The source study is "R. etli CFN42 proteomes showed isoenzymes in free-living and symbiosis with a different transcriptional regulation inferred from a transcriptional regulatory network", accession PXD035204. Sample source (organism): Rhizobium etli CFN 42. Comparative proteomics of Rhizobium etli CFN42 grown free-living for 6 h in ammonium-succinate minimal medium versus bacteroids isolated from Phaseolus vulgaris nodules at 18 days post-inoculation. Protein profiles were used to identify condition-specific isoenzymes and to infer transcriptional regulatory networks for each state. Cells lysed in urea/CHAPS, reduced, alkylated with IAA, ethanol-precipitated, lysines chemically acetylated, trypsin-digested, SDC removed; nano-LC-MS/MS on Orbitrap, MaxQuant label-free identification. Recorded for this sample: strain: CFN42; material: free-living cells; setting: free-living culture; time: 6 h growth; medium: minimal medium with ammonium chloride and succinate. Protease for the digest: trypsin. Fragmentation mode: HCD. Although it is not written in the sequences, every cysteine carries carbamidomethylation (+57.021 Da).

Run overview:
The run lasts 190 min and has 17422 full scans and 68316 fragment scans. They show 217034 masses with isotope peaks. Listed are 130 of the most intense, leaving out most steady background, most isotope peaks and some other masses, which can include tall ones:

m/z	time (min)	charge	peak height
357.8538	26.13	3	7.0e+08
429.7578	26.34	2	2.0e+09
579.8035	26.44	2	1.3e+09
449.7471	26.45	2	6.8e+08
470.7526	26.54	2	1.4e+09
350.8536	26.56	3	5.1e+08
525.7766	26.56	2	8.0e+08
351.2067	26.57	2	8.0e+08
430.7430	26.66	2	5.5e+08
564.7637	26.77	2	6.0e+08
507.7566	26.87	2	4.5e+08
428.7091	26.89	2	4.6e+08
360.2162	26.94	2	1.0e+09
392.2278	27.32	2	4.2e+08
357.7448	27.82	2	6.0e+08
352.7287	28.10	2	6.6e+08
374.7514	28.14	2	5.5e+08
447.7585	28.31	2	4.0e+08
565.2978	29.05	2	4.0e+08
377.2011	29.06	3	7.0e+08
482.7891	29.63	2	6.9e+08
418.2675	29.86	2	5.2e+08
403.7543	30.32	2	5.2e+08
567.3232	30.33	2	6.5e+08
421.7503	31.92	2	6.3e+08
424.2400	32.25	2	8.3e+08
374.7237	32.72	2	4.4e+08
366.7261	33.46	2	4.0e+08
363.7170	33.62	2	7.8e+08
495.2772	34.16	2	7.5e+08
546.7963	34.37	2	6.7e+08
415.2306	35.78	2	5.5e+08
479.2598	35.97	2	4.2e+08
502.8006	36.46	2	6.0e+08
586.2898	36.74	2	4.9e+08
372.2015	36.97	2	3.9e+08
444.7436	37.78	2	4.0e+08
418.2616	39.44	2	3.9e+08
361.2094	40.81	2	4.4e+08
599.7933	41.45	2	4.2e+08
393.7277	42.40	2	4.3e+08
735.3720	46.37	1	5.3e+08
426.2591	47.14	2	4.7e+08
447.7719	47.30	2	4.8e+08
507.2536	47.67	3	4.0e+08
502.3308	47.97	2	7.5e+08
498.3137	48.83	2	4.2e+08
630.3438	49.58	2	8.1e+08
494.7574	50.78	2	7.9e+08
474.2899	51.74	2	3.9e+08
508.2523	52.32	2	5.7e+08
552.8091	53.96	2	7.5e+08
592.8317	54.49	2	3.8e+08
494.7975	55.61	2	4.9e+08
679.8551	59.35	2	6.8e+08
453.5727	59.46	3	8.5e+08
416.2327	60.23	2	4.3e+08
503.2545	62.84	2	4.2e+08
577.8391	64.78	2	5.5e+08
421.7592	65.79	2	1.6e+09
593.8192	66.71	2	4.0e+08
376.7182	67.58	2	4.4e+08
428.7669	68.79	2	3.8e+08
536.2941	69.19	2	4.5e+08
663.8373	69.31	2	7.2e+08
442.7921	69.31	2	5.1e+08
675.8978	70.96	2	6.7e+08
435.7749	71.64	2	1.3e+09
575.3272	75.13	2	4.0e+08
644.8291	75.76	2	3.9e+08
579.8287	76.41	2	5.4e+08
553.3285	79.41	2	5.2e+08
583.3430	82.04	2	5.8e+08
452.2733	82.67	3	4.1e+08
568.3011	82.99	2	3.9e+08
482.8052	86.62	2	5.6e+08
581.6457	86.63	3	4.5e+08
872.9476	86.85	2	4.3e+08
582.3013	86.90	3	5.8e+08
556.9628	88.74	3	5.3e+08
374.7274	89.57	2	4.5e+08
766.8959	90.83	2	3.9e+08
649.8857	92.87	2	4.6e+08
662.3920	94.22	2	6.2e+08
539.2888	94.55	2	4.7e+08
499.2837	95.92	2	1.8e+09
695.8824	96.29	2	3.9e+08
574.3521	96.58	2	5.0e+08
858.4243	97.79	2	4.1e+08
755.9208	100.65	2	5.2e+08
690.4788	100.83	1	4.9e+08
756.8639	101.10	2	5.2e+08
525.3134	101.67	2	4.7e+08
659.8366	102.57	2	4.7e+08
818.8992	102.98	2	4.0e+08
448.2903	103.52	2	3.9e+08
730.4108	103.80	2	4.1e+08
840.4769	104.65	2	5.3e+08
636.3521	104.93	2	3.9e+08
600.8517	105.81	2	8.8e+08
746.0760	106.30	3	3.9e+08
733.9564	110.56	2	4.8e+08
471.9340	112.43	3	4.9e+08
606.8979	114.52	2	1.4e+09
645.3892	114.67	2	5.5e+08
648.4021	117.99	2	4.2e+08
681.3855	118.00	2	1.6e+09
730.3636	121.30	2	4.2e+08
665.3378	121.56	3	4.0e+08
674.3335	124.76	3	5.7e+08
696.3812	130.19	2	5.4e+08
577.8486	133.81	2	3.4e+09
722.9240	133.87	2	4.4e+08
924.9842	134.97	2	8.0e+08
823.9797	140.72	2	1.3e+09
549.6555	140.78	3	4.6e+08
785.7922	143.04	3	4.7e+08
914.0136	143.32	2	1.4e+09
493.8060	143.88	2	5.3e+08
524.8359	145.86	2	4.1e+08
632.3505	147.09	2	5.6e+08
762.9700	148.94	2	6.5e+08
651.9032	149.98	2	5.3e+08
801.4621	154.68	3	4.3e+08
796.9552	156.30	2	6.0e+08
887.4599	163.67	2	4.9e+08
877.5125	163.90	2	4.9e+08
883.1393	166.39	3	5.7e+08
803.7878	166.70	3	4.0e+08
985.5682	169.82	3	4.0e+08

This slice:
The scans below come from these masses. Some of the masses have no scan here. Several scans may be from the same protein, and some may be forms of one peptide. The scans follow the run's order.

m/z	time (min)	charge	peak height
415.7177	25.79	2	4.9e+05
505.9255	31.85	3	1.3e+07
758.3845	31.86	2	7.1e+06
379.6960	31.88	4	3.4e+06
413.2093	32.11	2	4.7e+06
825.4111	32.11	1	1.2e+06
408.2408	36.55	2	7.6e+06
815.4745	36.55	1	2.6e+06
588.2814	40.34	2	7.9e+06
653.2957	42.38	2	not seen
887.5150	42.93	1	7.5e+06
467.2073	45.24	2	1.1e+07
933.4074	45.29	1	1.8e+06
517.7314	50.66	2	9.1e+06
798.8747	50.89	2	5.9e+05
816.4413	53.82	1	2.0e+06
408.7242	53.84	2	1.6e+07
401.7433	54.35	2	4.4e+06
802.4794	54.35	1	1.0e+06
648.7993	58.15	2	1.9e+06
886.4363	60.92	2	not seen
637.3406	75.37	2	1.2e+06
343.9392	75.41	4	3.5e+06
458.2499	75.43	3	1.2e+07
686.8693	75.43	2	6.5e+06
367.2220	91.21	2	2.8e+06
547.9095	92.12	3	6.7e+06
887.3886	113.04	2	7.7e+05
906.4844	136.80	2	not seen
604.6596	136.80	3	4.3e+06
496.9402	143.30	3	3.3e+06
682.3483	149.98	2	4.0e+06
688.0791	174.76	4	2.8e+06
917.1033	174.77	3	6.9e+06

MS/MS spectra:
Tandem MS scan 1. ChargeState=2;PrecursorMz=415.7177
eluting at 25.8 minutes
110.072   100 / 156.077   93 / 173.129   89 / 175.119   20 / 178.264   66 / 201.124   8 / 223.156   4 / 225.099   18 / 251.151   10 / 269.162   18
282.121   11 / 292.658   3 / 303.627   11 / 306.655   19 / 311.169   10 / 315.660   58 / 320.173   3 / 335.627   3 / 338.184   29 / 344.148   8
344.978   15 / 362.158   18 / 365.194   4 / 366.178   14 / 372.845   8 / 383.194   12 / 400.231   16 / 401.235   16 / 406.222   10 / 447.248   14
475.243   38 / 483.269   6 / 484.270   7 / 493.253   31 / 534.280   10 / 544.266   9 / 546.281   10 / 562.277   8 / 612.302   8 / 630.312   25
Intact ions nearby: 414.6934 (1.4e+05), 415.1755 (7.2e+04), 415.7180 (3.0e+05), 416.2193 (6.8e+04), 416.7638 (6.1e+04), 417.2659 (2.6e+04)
ID: TVHSHIH [confident, 99%]
Source protein: prephenate dehydratase (pheA, Q2KDY0)
Marked peaks:
immonium H: 110.072
y1: 156.077
a2: 173.129
y5 2+: 315.660
y4-H2O: 475.243
y4: 493.253
b3: 338.184
y5: 630.312
y5-H2O 2+: 306.655
y2: 269.162
internal-HS: 225.099
internal-HSH: 362.158
y2-H2O: 251.151
a5: 534.280
y3: 406.222
b5-H2O: 544.266
internal-HSH-H2O: 344.148
b5: 562.277
b2: 201.124
y5-H2O: 612.302
y6 2+: 365.194
b3-H2O: 320.173

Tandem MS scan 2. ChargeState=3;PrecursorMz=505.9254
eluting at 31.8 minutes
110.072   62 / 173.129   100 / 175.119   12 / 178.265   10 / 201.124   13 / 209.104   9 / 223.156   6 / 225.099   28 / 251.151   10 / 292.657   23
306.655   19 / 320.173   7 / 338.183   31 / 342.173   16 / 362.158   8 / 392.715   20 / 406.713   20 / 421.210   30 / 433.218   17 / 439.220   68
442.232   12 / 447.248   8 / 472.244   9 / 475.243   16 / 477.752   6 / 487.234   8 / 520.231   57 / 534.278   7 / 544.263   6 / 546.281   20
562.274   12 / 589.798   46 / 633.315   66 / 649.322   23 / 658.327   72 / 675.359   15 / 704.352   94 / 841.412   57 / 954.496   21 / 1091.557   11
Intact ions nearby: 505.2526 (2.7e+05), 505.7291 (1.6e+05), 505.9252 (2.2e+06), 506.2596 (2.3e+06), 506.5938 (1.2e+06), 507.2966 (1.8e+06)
Against scan 1, the neutral mass is about 685.33 Da heavier. Shared peaks include scan 1's b2, b3 and b5. Moved by the same mass, divided by the ion's charge: scan 1's y1 to 841.412 (y7 here), y2 to 954.496 (y8 here), y3 to 1091.557 (y9 here), y5 2+ to 658.327 (y11 2+ here).
ID: TVHSHIHALGQCR [confident, 99%]
Source protein: prephenate dehydratase (pheA, Q2KDY0)
Marked peaks:
a2: 173.129
y6: 704.352
y11 2+: 658.327
y11 3+: 439.220
y5: 633.315
immonium H: 110.072
y7: 841.412
y4: 520.231
y10 2+: 589.798
b3: 338.183
y7 2+: 421.210
internal-HS: 225.099
y11-H2O 2+: 649.322
y8: 954.496
y9 2+: 546.281
b7 2+: 406.713
internal-HSHI: 475.243
b6: 675.359
b2: 201.124
b8 2+: 442.232
b5: 562.274
y1: 175.119
y9: 1091.557
internal-HI: 251.151
internal-HA: 209.104
y12 3+: 472.244
internal-HSH: 362.158
a5: 534.278
b3-H2O: 320.173
internal-HI-CO: 223.156
b5-H2O: 544.263
y8 2+: 477.752

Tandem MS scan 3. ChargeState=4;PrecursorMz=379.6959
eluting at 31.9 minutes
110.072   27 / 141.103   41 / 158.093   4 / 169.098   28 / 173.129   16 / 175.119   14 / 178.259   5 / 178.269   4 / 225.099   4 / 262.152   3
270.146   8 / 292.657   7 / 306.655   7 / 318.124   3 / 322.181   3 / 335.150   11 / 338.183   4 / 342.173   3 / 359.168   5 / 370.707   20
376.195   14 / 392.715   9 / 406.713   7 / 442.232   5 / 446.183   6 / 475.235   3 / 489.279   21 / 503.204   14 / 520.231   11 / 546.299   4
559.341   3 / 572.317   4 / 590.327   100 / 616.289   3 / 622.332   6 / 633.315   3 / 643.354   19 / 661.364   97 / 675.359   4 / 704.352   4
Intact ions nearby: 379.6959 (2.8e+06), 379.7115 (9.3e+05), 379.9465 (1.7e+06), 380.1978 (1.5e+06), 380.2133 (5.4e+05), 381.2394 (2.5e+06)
Same neutral mass as scan 2, at another charge and at about the same time. Recurring here: that scan's b3, b6, b7 2+, b8 2+, y1, y4, y5 and y6.
ID: TVHSHIHALGQCR [confident, 99%]
Source protein: prephenate dehydratase (pheA, Q2KDY0)
Marked peaks:
immonium H: 110.072
a2: 173.129
y4-NH3: 503.204
y1: 175.119
y4: 520.231
y2: 335.150
b7 2+: 406.713
y3-NH3: 446.183
b8 2+: 442.232
y6: 704.352
b6: 675.359
b3: 338.183
y1-NH3: 158.093
y5-NH3: 616.289
y5: 633.315
y2-NH3: 318.124

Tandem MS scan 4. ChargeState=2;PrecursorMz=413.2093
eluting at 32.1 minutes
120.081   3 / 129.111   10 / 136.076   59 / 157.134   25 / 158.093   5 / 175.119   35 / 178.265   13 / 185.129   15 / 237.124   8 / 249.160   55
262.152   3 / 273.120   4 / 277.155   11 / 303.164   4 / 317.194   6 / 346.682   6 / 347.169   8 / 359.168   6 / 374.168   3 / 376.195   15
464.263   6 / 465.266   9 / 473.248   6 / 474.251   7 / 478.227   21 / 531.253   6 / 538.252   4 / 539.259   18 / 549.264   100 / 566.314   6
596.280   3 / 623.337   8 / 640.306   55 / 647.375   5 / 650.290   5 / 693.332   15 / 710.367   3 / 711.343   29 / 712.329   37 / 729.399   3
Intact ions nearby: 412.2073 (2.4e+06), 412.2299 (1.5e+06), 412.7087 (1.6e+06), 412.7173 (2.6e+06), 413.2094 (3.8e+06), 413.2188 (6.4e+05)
ID: LYASTDR [confident, 98%]
Source protein: Glycerol-3-phosphate dehydrogenase [NAD(P)+] (gpsA, Q2K3D8)
Marked peaks:
y5: 549.264
immonium Y: 136.076
a2: 249.160
y6: 712.329
y1: 175.119
y4: 478.227
b2: 277.155
y5-H2O: 531.253
y1-NH3: 158.093
y2-NH3: 273.120
y3-NH3: 374.168

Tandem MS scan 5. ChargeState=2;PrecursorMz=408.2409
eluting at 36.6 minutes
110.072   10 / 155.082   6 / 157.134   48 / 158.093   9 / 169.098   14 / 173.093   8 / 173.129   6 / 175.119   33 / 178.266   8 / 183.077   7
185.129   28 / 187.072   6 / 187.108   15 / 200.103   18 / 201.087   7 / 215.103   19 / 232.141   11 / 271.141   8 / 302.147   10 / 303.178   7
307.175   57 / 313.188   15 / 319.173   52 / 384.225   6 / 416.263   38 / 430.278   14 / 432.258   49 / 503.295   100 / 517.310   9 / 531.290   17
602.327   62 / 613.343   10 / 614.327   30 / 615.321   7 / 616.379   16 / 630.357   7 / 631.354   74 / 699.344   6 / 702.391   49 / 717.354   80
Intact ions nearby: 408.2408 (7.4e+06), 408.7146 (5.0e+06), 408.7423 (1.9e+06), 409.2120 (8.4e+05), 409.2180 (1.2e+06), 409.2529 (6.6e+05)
ID: LAQAISGR [confident, 99%]
Source protein: Glycerol-3-phosphate dehydrogenase [NAD(P)+] (gpsA, Q2K3D8)
Marked peaks:
y5: 503.295
y6: 631.354
y6-H2O 2+: 307.175
y3: 319.173
y4: 432.258
y7: 702.391
a2: 157.134
y1: 175.119
y6-NH3: 614.327
b2: 185.129
internal-AQ: 200.103
b3: 313.188
y2: 232.141
y3-NH3: 302.147
y6-H2O: 613.343
y1-NH3: 158.093
internal-AQA: 271.141
b4: 384.225

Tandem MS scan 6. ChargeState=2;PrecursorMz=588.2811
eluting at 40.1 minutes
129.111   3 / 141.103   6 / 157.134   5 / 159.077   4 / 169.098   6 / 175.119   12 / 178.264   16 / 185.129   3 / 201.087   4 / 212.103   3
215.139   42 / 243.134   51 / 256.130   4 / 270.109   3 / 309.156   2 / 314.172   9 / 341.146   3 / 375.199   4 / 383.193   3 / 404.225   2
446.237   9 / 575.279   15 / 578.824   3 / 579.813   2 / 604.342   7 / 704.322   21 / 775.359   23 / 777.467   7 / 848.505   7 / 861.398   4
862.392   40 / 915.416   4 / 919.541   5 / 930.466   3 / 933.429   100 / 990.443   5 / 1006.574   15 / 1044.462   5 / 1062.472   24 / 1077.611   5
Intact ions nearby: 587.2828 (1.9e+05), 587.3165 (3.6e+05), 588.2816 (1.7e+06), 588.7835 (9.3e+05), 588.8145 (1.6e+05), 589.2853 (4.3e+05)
ID: IEASAEEAAER [confident, 99%]
Source protein: Hypothetical conserved protein (RHE_CH04086, Q2K2V7)
Marked peaks:
y9: 933.429
b2: 243.134
a2: 215.139
y8: 862.392
y10: 1062.472
y7: 775.359
y6: 704.322
y5: 575.279
y1: 175.119
b3: 314.172
y4: 446.237
y10-H2O: 1044.462
y9-H2O: 915.416
y3: 375.199
internal-AS: 159.077
internal-EA: 201.087
b4-H2O: 383.193

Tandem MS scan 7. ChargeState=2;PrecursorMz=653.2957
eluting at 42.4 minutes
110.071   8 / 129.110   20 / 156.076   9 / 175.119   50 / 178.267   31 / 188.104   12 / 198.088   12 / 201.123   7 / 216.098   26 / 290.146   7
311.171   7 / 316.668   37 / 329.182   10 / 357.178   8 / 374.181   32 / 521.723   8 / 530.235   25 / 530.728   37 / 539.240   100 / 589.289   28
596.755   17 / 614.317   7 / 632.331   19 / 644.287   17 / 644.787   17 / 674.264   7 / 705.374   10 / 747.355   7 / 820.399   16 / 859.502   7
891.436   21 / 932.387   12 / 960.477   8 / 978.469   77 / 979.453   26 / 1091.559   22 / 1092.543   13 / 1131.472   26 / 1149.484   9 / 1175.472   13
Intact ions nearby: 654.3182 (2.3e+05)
ID: IDQSDDWRDR [confident, 99%]
Source protein: Hypothetical conserved protein (RHE_CH04086, Q2K2V7)
Marked peaks:
y8 2+: 539.240
y1: 175.119
y8-NH3 2+: 530.728
y5 2+: 374.181
b9: 1131.472
internal-QS: 216.098
y8-H2O 2+: 530.235
y4: 632.331
precursor-NH3 2+: 644.787
y9 2+: 596.755
precursor-H2O 2+: 644.287
y9-NH3: 1175.472
internal-QS-CO: 188.104
internal-QS-H2O: 198.088
y7-NH3: 932.387
a3: 329.182
b3: 357.178
y5: 747.355
y4-H2O: 614.317
y2: 290.146
b6: 674.264
a2: 201.123

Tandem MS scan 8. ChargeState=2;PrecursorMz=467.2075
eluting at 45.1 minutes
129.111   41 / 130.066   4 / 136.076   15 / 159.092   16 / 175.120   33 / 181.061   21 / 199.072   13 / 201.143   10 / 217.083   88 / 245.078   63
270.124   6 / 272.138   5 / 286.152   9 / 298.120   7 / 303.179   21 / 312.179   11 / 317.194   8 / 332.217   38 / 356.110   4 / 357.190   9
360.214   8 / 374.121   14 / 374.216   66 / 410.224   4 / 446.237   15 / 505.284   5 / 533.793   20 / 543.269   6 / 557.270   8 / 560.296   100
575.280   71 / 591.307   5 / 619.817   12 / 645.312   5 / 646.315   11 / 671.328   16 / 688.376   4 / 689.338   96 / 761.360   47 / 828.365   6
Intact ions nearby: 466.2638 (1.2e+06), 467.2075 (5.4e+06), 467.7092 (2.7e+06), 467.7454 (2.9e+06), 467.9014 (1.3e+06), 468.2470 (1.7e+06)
ID: DEEWAQR [confident, 99%]
Source protein: prephenate dehydratase (pheA, Q2KDY0)
Marked peaks:
y4: 560.296
y5: 689.338
a2: 217.083
y3: 374.216
b2: 245.078
y1: 175.120
y2: 303.179
immonium W: 159.092
y5-H2O: 671.328
b3: 374.121
y3-NH3: 357.190
y2-NH3: 286.152
y4-NH3: 543.269
y4-NH3 2+: 272.138
b3-H2O: 356.110

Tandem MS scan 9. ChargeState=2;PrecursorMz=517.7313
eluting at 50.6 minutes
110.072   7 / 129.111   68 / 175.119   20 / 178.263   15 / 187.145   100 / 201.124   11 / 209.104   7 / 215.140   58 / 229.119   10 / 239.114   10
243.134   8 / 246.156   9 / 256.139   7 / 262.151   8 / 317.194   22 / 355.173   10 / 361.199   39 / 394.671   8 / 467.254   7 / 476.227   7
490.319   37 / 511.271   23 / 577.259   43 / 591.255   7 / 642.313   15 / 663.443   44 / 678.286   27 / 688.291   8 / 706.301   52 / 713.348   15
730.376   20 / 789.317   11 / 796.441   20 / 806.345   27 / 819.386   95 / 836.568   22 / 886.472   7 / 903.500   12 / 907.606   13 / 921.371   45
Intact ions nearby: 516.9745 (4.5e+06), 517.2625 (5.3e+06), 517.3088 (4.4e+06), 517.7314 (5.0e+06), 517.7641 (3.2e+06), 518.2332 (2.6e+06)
Against scan 7, this peptide measures about 271.13 Da lighter. Recurring here: that scan's y1. Shifted by that mass: scan 7's y4 to 361.199 (y2 here), y5 to 476.227 (y3 here).
ID: IDQSDDWR [confident, 99%]
Source protein: Hypothetical conserved protein (RHE_CH04086, Q2K2V7)
Marked peaks:
y7: 921.371
y2: 361.199
y5: 678.286
y6: 806.345
y1: 175.119
y6-NH3: 789.317
a2: 201.124
b2: 229.119
y6-H2O 2+: 394.671
y3: 476.227
y4: 591.255

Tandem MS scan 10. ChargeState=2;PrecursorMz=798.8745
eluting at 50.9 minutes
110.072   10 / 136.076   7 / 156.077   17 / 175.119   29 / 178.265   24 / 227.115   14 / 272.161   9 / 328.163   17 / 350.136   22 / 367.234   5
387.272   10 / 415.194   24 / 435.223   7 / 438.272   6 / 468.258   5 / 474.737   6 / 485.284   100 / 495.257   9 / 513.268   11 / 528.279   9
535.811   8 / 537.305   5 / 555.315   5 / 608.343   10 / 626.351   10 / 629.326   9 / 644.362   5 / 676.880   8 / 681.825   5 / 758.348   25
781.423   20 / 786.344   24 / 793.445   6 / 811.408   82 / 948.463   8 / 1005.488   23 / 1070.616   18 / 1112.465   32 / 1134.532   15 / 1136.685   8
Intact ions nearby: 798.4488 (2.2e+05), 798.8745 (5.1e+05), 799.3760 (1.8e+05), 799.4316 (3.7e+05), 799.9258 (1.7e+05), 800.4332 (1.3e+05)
ID: YADIEGHPNDPNVR [confident, 99%]
Source protein: prephenate dehydratase (pheA, Q2KDY0)
Marked peaks:
y4: 485.284
y7: 811.408
b10: 1112.465
y1: 175.119
a7: 758.348
b7: 786.344
y9: 1005.488
b3: 350.136
y10: 1134.532
immonium H: 110.072
y8: 948.463
immonium Y: 136.076
y8 2+: 474.737
y4-NH3: 468.258
y12 2+: 681.825

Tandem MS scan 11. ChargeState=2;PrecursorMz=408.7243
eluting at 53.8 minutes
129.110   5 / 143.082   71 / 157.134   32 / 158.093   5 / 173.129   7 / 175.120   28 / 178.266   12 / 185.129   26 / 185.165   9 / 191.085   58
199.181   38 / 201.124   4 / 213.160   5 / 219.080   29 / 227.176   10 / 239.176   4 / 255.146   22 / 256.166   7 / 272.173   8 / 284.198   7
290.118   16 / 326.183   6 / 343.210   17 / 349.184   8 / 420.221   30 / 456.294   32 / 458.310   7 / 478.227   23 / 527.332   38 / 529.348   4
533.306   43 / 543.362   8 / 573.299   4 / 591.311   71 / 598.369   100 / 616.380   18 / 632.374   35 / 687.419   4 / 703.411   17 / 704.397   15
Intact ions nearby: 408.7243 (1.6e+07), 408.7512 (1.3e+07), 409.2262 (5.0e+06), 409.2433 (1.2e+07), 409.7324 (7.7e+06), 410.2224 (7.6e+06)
ID: SMAALAPR [confident, 99%]
Source protein: prephenate dehydratase (pheA, Q2KDY0)
Marked peaks:
y6: 598.369
internal-AA: 143.082
a2: 191.085
y5: 527.332
y4: 456.294
b2: 219.080
y1: 175.120
y2-NH3: 255.146
y3: 343.210
b3: 290.118
y2: 272.173
internal-AAL: 256.166
y3-NH3: 326.183
y1-NH3: 158.093
Likely interfering peptide: ALVLASSR [z=2] - b2 185.129, b3 284.198, y3 349.184, y4 420.221, y5 533.306, y6 632.374

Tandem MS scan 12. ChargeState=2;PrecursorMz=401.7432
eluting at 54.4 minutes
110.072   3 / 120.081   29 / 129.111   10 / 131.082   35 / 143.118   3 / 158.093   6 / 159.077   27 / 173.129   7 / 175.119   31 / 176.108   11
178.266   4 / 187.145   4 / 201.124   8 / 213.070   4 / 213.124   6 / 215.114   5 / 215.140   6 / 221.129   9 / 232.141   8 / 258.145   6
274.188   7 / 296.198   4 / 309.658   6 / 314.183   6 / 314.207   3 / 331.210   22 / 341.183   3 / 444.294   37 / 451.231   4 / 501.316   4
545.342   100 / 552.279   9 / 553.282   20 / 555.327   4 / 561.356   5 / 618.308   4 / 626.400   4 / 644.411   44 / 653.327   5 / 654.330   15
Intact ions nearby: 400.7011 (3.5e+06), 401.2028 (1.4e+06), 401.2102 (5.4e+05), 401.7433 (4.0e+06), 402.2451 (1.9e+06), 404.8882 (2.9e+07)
ID: SAVTLVGR [confident, 99%]
Source protein: Glycerol-3-phosphate dehydrogenase [NAD(P)+] (gpsA, Q2K3D8)
Marked peaks:
y5: 545.342
y6: 644.411
y4: 444.294
a2: 131.082
y1: 175.119
b2: 159.077
y3: 331.210
y2: 232.141
internal-VT: 201.124
internal-VT-CO: 173.129
y3-NH3: 314.183
b3: 258.145
y1-NH3: 158.093
internal-TL: 215.140
y2-NH3: 215.114
internal-VTL-H2O: 296.198
internal-TL-CO: 187.145
y6-H2O: 626.400
b4-H2O: 341.183
internal-VTL: 314.207

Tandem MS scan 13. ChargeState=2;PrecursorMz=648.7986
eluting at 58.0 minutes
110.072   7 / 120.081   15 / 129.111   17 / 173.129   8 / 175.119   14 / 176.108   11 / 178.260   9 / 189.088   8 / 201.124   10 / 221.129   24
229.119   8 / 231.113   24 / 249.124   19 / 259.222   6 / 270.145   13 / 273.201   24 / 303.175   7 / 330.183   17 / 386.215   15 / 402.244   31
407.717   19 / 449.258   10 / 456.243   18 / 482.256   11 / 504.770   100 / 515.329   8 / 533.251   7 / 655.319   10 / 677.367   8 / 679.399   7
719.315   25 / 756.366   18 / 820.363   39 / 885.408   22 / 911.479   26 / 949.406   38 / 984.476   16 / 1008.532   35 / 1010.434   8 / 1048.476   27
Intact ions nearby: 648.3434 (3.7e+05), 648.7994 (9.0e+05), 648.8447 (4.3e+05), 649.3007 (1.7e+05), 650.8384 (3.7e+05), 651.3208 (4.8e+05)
ID: FTVETGEM[Oxidation]PNR [confident, 99%]
Source protein: Hypothetical conserved protein (RHE_CH04086, Q2K2V7)
Marked peaks:
y7: 820.363
y8: 949.406
y9: 1048.476
y6: 719.315
b2-H2O: 231.113
a2: 221.129
y8-CH4SO: 885.408
b2: 249.124
y7-CH4SO: 756.366
b3-H2O: 330.183
y9-CH4SO: 984.476
immonium F: 120.081
y3: 386.215
y1: 175.119
y6-CH4SO: 655.319
y4: 533.251

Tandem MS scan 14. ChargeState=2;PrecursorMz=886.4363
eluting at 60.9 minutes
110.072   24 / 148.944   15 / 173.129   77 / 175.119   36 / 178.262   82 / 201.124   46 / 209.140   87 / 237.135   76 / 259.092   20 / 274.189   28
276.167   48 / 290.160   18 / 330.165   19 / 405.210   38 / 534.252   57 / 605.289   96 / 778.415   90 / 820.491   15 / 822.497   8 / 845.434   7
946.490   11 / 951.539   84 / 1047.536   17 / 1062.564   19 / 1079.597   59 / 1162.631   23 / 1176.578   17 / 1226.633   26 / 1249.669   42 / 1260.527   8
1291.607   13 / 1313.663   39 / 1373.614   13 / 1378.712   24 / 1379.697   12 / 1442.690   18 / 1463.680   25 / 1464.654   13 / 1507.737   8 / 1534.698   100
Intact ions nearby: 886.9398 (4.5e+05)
ID: no reliable match

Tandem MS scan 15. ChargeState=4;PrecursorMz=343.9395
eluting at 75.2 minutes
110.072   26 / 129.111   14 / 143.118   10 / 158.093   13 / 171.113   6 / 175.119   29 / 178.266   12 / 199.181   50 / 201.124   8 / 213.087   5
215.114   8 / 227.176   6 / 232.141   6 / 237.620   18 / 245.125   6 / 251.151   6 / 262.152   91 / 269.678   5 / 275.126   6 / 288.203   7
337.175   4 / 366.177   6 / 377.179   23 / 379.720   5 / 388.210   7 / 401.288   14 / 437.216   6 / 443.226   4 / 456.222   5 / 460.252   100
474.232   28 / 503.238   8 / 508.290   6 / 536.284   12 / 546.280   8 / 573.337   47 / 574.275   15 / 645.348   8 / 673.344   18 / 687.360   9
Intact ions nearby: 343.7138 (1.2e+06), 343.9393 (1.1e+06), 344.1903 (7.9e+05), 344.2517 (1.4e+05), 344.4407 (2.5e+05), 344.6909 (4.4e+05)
ID: VADIHHLLPDSR [confident, 99%]
Source protein: prephenate dehydratase (pheA, Q2KDY0)
Marked peaks:
y2: 262.152
internal-LL-CO: 199.181
y1: 175.119
y4: 474.232
immonium H: 110.072
y3: 377.179
b6: 673.344
y4 2+: 237.620
y1-NH3: 158.093
b5: 536.284
a2: 143.118
internal-DIHH: 503.238
a6: 645.348
internal-IHH: 388.210
internal-LL: 227.176
internal-ADIH: 437.216
a5: 508.290
internal-IH: 251.151
b2: 171.113
internal-DIH: 366.177
y2-NH3: 245.125
internal-HH: 275.126
internal-PD: 213.087
y4-H2O: 456.222
b6 2+: 337.175

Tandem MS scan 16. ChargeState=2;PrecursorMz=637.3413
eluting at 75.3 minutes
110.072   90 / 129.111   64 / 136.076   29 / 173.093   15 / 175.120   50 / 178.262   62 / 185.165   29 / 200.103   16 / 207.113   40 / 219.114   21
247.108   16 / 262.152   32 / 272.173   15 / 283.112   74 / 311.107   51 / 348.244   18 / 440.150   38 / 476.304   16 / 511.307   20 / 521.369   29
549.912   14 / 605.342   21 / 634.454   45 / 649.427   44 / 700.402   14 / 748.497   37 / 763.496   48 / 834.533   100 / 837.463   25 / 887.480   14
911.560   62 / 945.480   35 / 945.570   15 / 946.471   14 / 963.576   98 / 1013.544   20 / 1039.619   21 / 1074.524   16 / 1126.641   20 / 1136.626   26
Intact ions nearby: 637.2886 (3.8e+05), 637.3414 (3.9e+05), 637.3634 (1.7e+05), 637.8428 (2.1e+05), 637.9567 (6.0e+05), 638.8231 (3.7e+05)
ID: ADIHHLLPDSR [unlikely, 35%]
Source protein: prephenate dehydratase (pheA, Q2KDY0), if the peptide is right
Marked peaks:
immonium H: 110.072
y1: 175.120
y2: 262.152
y7: 837.463
y6: 700.402

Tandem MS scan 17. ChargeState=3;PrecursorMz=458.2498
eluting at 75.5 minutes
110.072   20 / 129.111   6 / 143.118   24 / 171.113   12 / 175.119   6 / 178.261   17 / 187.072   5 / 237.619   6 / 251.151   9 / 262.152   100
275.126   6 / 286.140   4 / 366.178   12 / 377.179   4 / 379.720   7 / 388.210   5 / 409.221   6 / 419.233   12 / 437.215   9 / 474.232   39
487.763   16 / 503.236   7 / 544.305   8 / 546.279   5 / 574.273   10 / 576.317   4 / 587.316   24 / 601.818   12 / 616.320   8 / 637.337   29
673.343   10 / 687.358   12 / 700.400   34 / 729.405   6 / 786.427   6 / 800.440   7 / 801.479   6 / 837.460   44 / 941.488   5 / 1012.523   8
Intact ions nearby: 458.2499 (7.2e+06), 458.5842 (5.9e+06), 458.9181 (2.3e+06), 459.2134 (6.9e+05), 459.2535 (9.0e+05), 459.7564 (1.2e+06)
The same neutral mass as scan 15, at another charge and at about the same time. Recurring here: scan 15's b2, b6, y1, y2, y3, y4 and y4 2+.
ID: VADIHHLLPDSR [confident, 99%]
Source protein: prephenate dehydratase (pheA, Q2KDY0)
Marked peaks:
y2: 262.152
y7: 837.460
y4: 474.232
y6: 700.400
y11 2+: 637.337
a2: 143.118
y5: 587.316
immonium H: 110.072
y8 2+: 487.763
b2: 171.113
internal-DIH: 366.178
y10 2+: 601.818
y7 2+: 419.233
b6: 673.343
internal-IH: 251.151
internal-ADIH: 437.215
y9 2+: 544.305
internal-DIHH: 503.236
b7: 786.427
y1: 175.119
internal-HH: 275.126
y4 2+: 237.619
internal-AD: 187.072
internal-IHH: 388.210
b3: 286.140
y3: 377.179

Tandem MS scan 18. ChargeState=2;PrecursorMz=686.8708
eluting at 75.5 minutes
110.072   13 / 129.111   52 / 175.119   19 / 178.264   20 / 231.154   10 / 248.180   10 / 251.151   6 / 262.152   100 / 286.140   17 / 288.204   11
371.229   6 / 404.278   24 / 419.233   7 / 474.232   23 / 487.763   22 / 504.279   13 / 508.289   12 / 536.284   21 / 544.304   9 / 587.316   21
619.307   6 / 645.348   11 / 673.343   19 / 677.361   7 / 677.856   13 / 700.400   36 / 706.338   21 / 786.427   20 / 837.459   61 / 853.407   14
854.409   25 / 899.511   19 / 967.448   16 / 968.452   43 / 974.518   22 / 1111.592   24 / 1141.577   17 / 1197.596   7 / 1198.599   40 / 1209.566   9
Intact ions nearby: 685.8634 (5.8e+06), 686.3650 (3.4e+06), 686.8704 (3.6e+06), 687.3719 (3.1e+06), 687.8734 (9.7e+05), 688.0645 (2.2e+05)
The same neutral mass as scan 17, at another charge and at about the same time. Recurring here: scan 17's y2, y4, y5, y6, y7, y7 2+, y8 2+ and y9 2+.
ID: VADIHHLLPDSR [confident, 99%]
Source protein: prephenate dehydratase (pheA, Q2KDY0)
Marked peaks:
y2: 262.152
y7: 837.459
y6: 700.400
b10: 1111.592
y4: 474.232
y8: 974.518
y8 2+: 487.763
y5: 587.316
b5: 536.284
b7: 786.427
b8: 899.511
y1: 175.119
b6: 673.343
b3: 286.140
immonium H: 110.072
a5: 508.289
a6: 645.348
y9 2+: 544.304
y7 2+: 419.233
internal-IH: 251.151

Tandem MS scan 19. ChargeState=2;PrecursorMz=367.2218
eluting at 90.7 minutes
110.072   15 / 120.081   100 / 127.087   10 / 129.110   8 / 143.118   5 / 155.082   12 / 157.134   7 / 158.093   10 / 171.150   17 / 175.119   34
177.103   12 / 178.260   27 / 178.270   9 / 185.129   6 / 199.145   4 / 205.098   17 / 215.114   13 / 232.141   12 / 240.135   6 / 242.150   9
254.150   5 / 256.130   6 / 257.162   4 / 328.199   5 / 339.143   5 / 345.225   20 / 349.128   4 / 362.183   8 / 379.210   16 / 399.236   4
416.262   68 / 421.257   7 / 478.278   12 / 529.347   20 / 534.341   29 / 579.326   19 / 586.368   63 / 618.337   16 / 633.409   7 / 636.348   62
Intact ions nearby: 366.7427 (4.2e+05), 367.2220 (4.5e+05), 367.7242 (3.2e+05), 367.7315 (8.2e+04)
ID: FGIALGR [confident, 99%]
Source protein: Glycerol-3-phosphate dehydrogenase [NAD(P)+] (gpsA, Q2K3D8)
Marked peaks:
immonium F: 120.081
y4: 416.262
y6: 586.368
y1: 175.119
y5: 529.347
y3: 345.225
b2: 205.098
y2-NH3: 215.114
y2: 232.141
a2: 177.103
y1-NH3: 158.093
internal-GIA: 242.150
internal-IA-CO: 157.134
internal-IA: 185.129
y3-NH3: 328.199
y4-NH3: 399.236

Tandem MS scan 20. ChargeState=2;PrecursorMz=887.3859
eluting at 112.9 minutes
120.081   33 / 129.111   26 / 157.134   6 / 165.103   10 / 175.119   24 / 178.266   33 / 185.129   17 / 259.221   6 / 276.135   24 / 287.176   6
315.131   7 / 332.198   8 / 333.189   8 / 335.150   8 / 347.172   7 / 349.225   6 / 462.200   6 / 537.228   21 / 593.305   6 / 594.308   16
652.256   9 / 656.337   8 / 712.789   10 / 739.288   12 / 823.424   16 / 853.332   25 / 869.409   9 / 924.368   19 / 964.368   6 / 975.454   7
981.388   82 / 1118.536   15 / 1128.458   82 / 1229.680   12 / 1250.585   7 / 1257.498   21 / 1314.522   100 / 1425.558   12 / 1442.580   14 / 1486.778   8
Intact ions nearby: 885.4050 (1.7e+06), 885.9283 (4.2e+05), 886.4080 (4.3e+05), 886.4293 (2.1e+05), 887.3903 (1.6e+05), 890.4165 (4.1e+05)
ID: IAFQGEFGANSDMACR [confident, 99%]
Source protein: prephenate dehydratase (pheA, Q2KDY0)
Marked peaks:
y12: 1314.522
y9: 981.388
y10: 1128.458
immonium F: 120.081
y7: 853.332
internal-FQ: 276.135
y1: 175.119
y11: 1257.498
y4: 537.228
y8: 924.368
b2: 185.129
y13: 1442.580
y6: 739.288
y13-NH3: 1425.558
y13-H2O 2+: 712.789
y5: 652.256
b3: 332.198
y2: 335.150
internal-AFQ: 347.172
internal-QGE: 315.131
a2: 157.134
y9-NH3: 964.368
internal-FQGE: 462.200

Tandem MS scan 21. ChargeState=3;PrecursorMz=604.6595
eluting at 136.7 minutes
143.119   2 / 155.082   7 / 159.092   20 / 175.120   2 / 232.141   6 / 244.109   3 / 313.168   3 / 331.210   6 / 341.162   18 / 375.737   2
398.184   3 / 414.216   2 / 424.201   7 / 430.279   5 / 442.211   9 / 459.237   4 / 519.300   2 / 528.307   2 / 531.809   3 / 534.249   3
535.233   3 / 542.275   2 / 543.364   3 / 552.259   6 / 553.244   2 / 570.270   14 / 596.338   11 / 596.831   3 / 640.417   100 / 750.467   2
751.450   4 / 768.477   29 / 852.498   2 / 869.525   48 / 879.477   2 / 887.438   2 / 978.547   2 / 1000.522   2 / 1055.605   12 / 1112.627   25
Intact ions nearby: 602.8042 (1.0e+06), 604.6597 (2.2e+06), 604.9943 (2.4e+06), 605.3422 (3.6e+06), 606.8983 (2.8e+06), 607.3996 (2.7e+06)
ID: GLSGLGDLVLTATSHQSR [possible, 60%]
Source protein: Glycerol-3-phosphate dehydrogenase [NAD(P)+] (gpsA, Q2K3D8), if the peptide is right
Marked peaks:
a2: 143.119
y9: 1000.522
y1: 175.120
y8: 887.438

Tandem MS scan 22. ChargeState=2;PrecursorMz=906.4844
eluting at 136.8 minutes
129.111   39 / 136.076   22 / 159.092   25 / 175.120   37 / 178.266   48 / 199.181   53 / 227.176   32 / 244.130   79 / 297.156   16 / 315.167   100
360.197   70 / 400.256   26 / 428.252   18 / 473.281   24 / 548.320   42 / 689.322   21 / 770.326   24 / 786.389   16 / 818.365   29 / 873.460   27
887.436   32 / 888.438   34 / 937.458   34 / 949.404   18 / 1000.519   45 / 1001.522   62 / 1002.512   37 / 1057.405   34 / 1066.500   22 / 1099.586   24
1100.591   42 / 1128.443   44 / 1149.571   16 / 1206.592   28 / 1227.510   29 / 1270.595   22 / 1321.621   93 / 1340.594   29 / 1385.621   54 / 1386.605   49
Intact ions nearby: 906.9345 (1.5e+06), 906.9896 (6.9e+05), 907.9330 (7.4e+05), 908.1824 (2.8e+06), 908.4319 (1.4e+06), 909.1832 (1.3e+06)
ID: GLSGLGDLVLTATSHQSR [probable, 90%]
Source protein: Glycerol-3-phosphate dehydrogenase [NAD(P)+] (gpsA, Q2K3D8)
Marked peaks:
b4: 315.167
y9: 1000.519
y1: 175.120
y8 isotope: 888.438
y8: 887.436
a5: 400.256
y10: 1099.586
b5: 428.252
y7: 786.389
b4-H2O: 297.156

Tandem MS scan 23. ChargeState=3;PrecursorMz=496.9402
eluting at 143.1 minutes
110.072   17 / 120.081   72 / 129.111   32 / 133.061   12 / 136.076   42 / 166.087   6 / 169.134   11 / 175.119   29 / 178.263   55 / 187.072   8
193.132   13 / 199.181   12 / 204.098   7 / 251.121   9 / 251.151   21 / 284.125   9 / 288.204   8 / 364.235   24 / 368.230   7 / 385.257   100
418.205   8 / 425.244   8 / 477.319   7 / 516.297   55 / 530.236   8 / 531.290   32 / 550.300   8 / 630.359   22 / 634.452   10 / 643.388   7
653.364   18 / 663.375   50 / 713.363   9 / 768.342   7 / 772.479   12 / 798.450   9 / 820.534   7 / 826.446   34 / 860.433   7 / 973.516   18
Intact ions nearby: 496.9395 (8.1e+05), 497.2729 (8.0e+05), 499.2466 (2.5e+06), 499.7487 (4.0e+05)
ID: LHIIGEYFMPIR [confident, 99%]
Source protein: prephenate dehydratase (pheA, Q2KDY0)
Marked peaks:
y3: 385.257
immonium F: 120.081
y4: 516.297
immonium Y: 136.076
b7: 826.446
y1: 175.119
b3: 364.235
b2: 251.151
b8: 973.516
immonium H: 110.072
y3 2+: 193.132
a7: 798.450
internal-GE: 187.072
y2: 288.204
b4: 477.319
y3-NH3: 368.230

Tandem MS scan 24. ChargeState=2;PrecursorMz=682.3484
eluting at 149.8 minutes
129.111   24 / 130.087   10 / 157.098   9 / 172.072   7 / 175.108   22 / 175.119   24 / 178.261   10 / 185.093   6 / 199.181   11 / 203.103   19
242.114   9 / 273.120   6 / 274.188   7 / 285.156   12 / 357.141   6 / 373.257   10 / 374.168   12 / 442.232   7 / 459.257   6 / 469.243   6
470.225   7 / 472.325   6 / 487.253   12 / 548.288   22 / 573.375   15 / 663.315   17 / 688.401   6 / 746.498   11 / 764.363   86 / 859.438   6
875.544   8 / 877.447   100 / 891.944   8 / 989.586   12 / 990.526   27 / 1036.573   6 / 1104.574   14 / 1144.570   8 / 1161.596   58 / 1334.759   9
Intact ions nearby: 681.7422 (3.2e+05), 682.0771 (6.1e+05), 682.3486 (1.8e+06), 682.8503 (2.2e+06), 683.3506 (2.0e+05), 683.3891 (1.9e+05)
ID: TTGNLLTDMLER [confident, 99%]
Source protein: Glycerol-3-phosphate dehydrogenase [NAD(P)+] (gpsA, Q2K3D8)
Marked peaks:
y7: 877.447
y6: 764.363
y10: 1161.596
y8: 990.526
y1: 175.119
y4: 548.288
a2: 175.108
b2: 203.103
y5: 663.315
y9: 1104.574
b4: 374.168
internal-GNL: 285.156
b5: 487.253
b3-H2O: 242.114
y10-NH3: 1144.570
b5-NH3: 470.225
internal-GN: 172.072
b5-H2O: 469.243
b2-H2O: 185.093
a5: 459.257
y7-H2O: 859.438
internal-TGN: 273.120
b4-NH3: 357.141

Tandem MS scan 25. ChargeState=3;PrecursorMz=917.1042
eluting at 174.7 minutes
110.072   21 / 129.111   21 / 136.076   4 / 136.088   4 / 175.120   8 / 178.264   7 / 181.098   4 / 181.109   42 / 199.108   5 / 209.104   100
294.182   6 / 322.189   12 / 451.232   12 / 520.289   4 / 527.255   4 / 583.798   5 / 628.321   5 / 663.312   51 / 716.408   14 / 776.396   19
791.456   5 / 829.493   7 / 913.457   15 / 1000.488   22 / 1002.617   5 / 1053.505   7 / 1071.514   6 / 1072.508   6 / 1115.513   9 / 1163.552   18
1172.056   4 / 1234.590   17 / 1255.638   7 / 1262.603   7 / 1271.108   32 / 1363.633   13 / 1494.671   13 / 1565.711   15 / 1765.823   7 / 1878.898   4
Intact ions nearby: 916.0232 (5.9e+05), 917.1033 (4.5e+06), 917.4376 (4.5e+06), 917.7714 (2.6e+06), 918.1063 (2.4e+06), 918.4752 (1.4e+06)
ID: HAPTISTFESLAMEAYSHLPDEFR [confident, 99%]
Source protein: Hypothetical conserved protein (RHE_CH04086, Q2K2V7)
Marked peaks:
b2: 209.104
y5: 663.312
a2: 181.109
y22 2+: 1271.108
y8: 1000.488
immonium H: 110.072
y6: 776.396
y9: 1163.552
y10: 1234.590
y13: 1565.711
y7: 913.457
y11: 1363.633
y12: 1494.671
y3: 451.232
y2: 322.189
y19 2+: 1115.513
y1: 175.120
b12: 1255.638
y22-NH3 2+: 1262.603
y15: 1765.823
b10-H2O: 1053.505
b10 isotope: 1072.508
b10: 1071.514
internal-PT: 199.108
b12 2+: 628.321
b11-H2O 2+: 583.798
y20 2+: 1172.056
b5: 520.289
internal-PT-H2O: 181.098
b10-H2O 2+: 527.255
immonium Y: 136.076

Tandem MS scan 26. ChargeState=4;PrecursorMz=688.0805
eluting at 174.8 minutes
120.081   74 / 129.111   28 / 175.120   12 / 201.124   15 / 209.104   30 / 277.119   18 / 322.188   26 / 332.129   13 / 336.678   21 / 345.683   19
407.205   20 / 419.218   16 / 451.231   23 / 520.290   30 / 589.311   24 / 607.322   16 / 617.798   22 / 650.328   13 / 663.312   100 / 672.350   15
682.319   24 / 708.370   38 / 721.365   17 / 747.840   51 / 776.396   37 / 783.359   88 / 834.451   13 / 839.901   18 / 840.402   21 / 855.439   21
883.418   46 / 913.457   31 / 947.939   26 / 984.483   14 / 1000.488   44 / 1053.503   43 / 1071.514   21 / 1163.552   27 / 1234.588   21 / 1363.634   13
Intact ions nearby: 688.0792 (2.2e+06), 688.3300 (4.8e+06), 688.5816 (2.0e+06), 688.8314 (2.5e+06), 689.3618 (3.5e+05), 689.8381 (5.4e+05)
Same neutral mass as scan 25, at another charge and at about the same time. The peaks in common include that scan's y3, y5, y6, y7, y8, y9, y10 and y11.
ID: HAPTISTFESLAMEAYSHLPDEFR [confident, 99%]
Source protein: Hypothetical conserved protein (RHE_CH04086, Q2K2V7)
Marked peaks:
y5: 663.312
y13 2+: 783.359
immonium F: 120.081
y12 2+: 747.840
y15 2+: 883.418
y8: 1000.488
b10-H2O: 1053.503
b7: 708.370
y6: 776.396
y7: 913.457
b2: 209.104
b5: 520.290
y9: 1163.552
y16 2+: 947.939
y2: 322.188
b6-H2O: 589.311
y11 2+: 682.319
y3: 451.231
y10 2+: 617.798
b8: 855.439
y10: 1234.588
y14 2+ isotope: 840.402
b10: 1071.514
b4: 407.205
b7-H2O 2+: 345.683
y14 2+: 839.901
internal-FE: 277.119
b8-H2O 2+: 419.218
b6: 607.322
internal-IS: 201.124
b9: 984.483
internal-AME: 332.129
y11: 1363.634
y1: 175.120

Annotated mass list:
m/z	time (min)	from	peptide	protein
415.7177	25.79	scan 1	TVHSHIH	pheA
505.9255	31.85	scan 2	TVHSHIHALGQCR	pheA
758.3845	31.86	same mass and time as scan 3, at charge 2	TVHSHIHALGQCR	pheA
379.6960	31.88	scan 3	TVHSHIHALGQCR	pheA
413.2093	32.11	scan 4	LYASTDR	gpsA
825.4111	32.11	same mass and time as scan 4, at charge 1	LYASTDR	gpsA
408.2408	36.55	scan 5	LAQAISGR	gpsA
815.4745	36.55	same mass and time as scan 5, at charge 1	LAQAISGR	gpsA
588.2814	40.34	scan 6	IEASAEEAAER	Hypothetical conserved protein (Q2K2V7)
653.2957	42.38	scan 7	IDQSDDWRDR	Hypothetical conserved protein (Q2K2V7)
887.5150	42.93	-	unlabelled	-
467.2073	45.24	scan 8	DEEWAQR	pheA
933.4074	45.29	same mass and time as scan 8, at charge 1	DEEWAQR	pheA
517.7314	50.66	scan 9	IDQSDDWR	Hypothetical conserved protein (Q2K2V7)
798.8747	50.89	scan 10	YADIEGHPNDPNVR	pheA
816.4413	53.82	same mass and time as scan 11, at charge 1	SMAALAPR	pheA
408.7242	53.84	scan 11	SMAALAPR	pheA
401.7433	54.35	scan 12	SAVTLVGR	gpsA
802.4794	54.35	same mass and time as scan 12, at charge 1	SAVTLVGR	gpsA
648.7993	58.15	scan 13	FTVETGEM[Oxidation]PNR	Hypothetical conserved protein (Q2K2V7)
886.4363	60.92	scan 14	unlabelled	-
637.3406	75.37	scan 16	ADIHHLLPDSR (only a guess)	pheA, if the peptide is right
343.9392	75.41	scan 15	VADIHHLLPDSR	pheA
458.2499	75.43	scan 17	VADIHHLLPDSR	pheA
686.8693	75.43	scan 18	VADIHHLLPDSR	pheA
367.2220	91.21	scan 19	FGIALGR	gpsA
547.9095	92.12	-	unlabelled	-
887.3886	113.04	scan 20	IAFQGEFGANSDMACR	pheA
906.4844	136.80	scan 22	GLSGLGDLVLTATSHQSR	gpsA
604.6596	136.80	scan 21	GLSGLGDLVLTATSHQSR (uncertain)	gpsA, if the peptide is right
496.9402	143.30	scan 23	LHIIGEYFMPIR	pheA
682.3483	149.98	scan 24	TTGNLLTDMLER	gpsA
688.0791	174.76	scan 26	HAPTISTFESLAMEAYSHLPDEFR	Hypothetical conserved protein (Q2K2V7)
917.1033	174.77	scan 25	HAPTISTFESLAMEAYSHLPDEFR	Hypothetical conserved protein (Q2K2V7)

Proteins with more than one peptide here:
- Scans 1, 2, 3, 8, 10, 11, 15, 17, 18, 20 and 23: 8 peptides of prephenate dehydratase (pheA, Q2KDY0). These scans cover residues 8-23, 64-87, 103-115, 145-152, 183-189 and 243-256 of its 284 residues. Scan 16 may belong here too.
- Scans 4, 5, 12, 19, 22 and 24: 6 peptides of Glycerol-3-phosphate dehydrogenase [NAD(P)+] (gpsA, Q2K3D8). These scans cover residues 27-34, 112-123, 163-170, 174-180, 237-254 and 258-264 of its 327 residues. Scan 21 may belong here too.
- Scans 6, 7, 9, 13, 25 and 26: 5 peptides of Hypothetical conserved protein (RHE_CH04086, Q2K2V7). These scans cover residues 4-37, 80-90 and 135-145 of its 145 residues.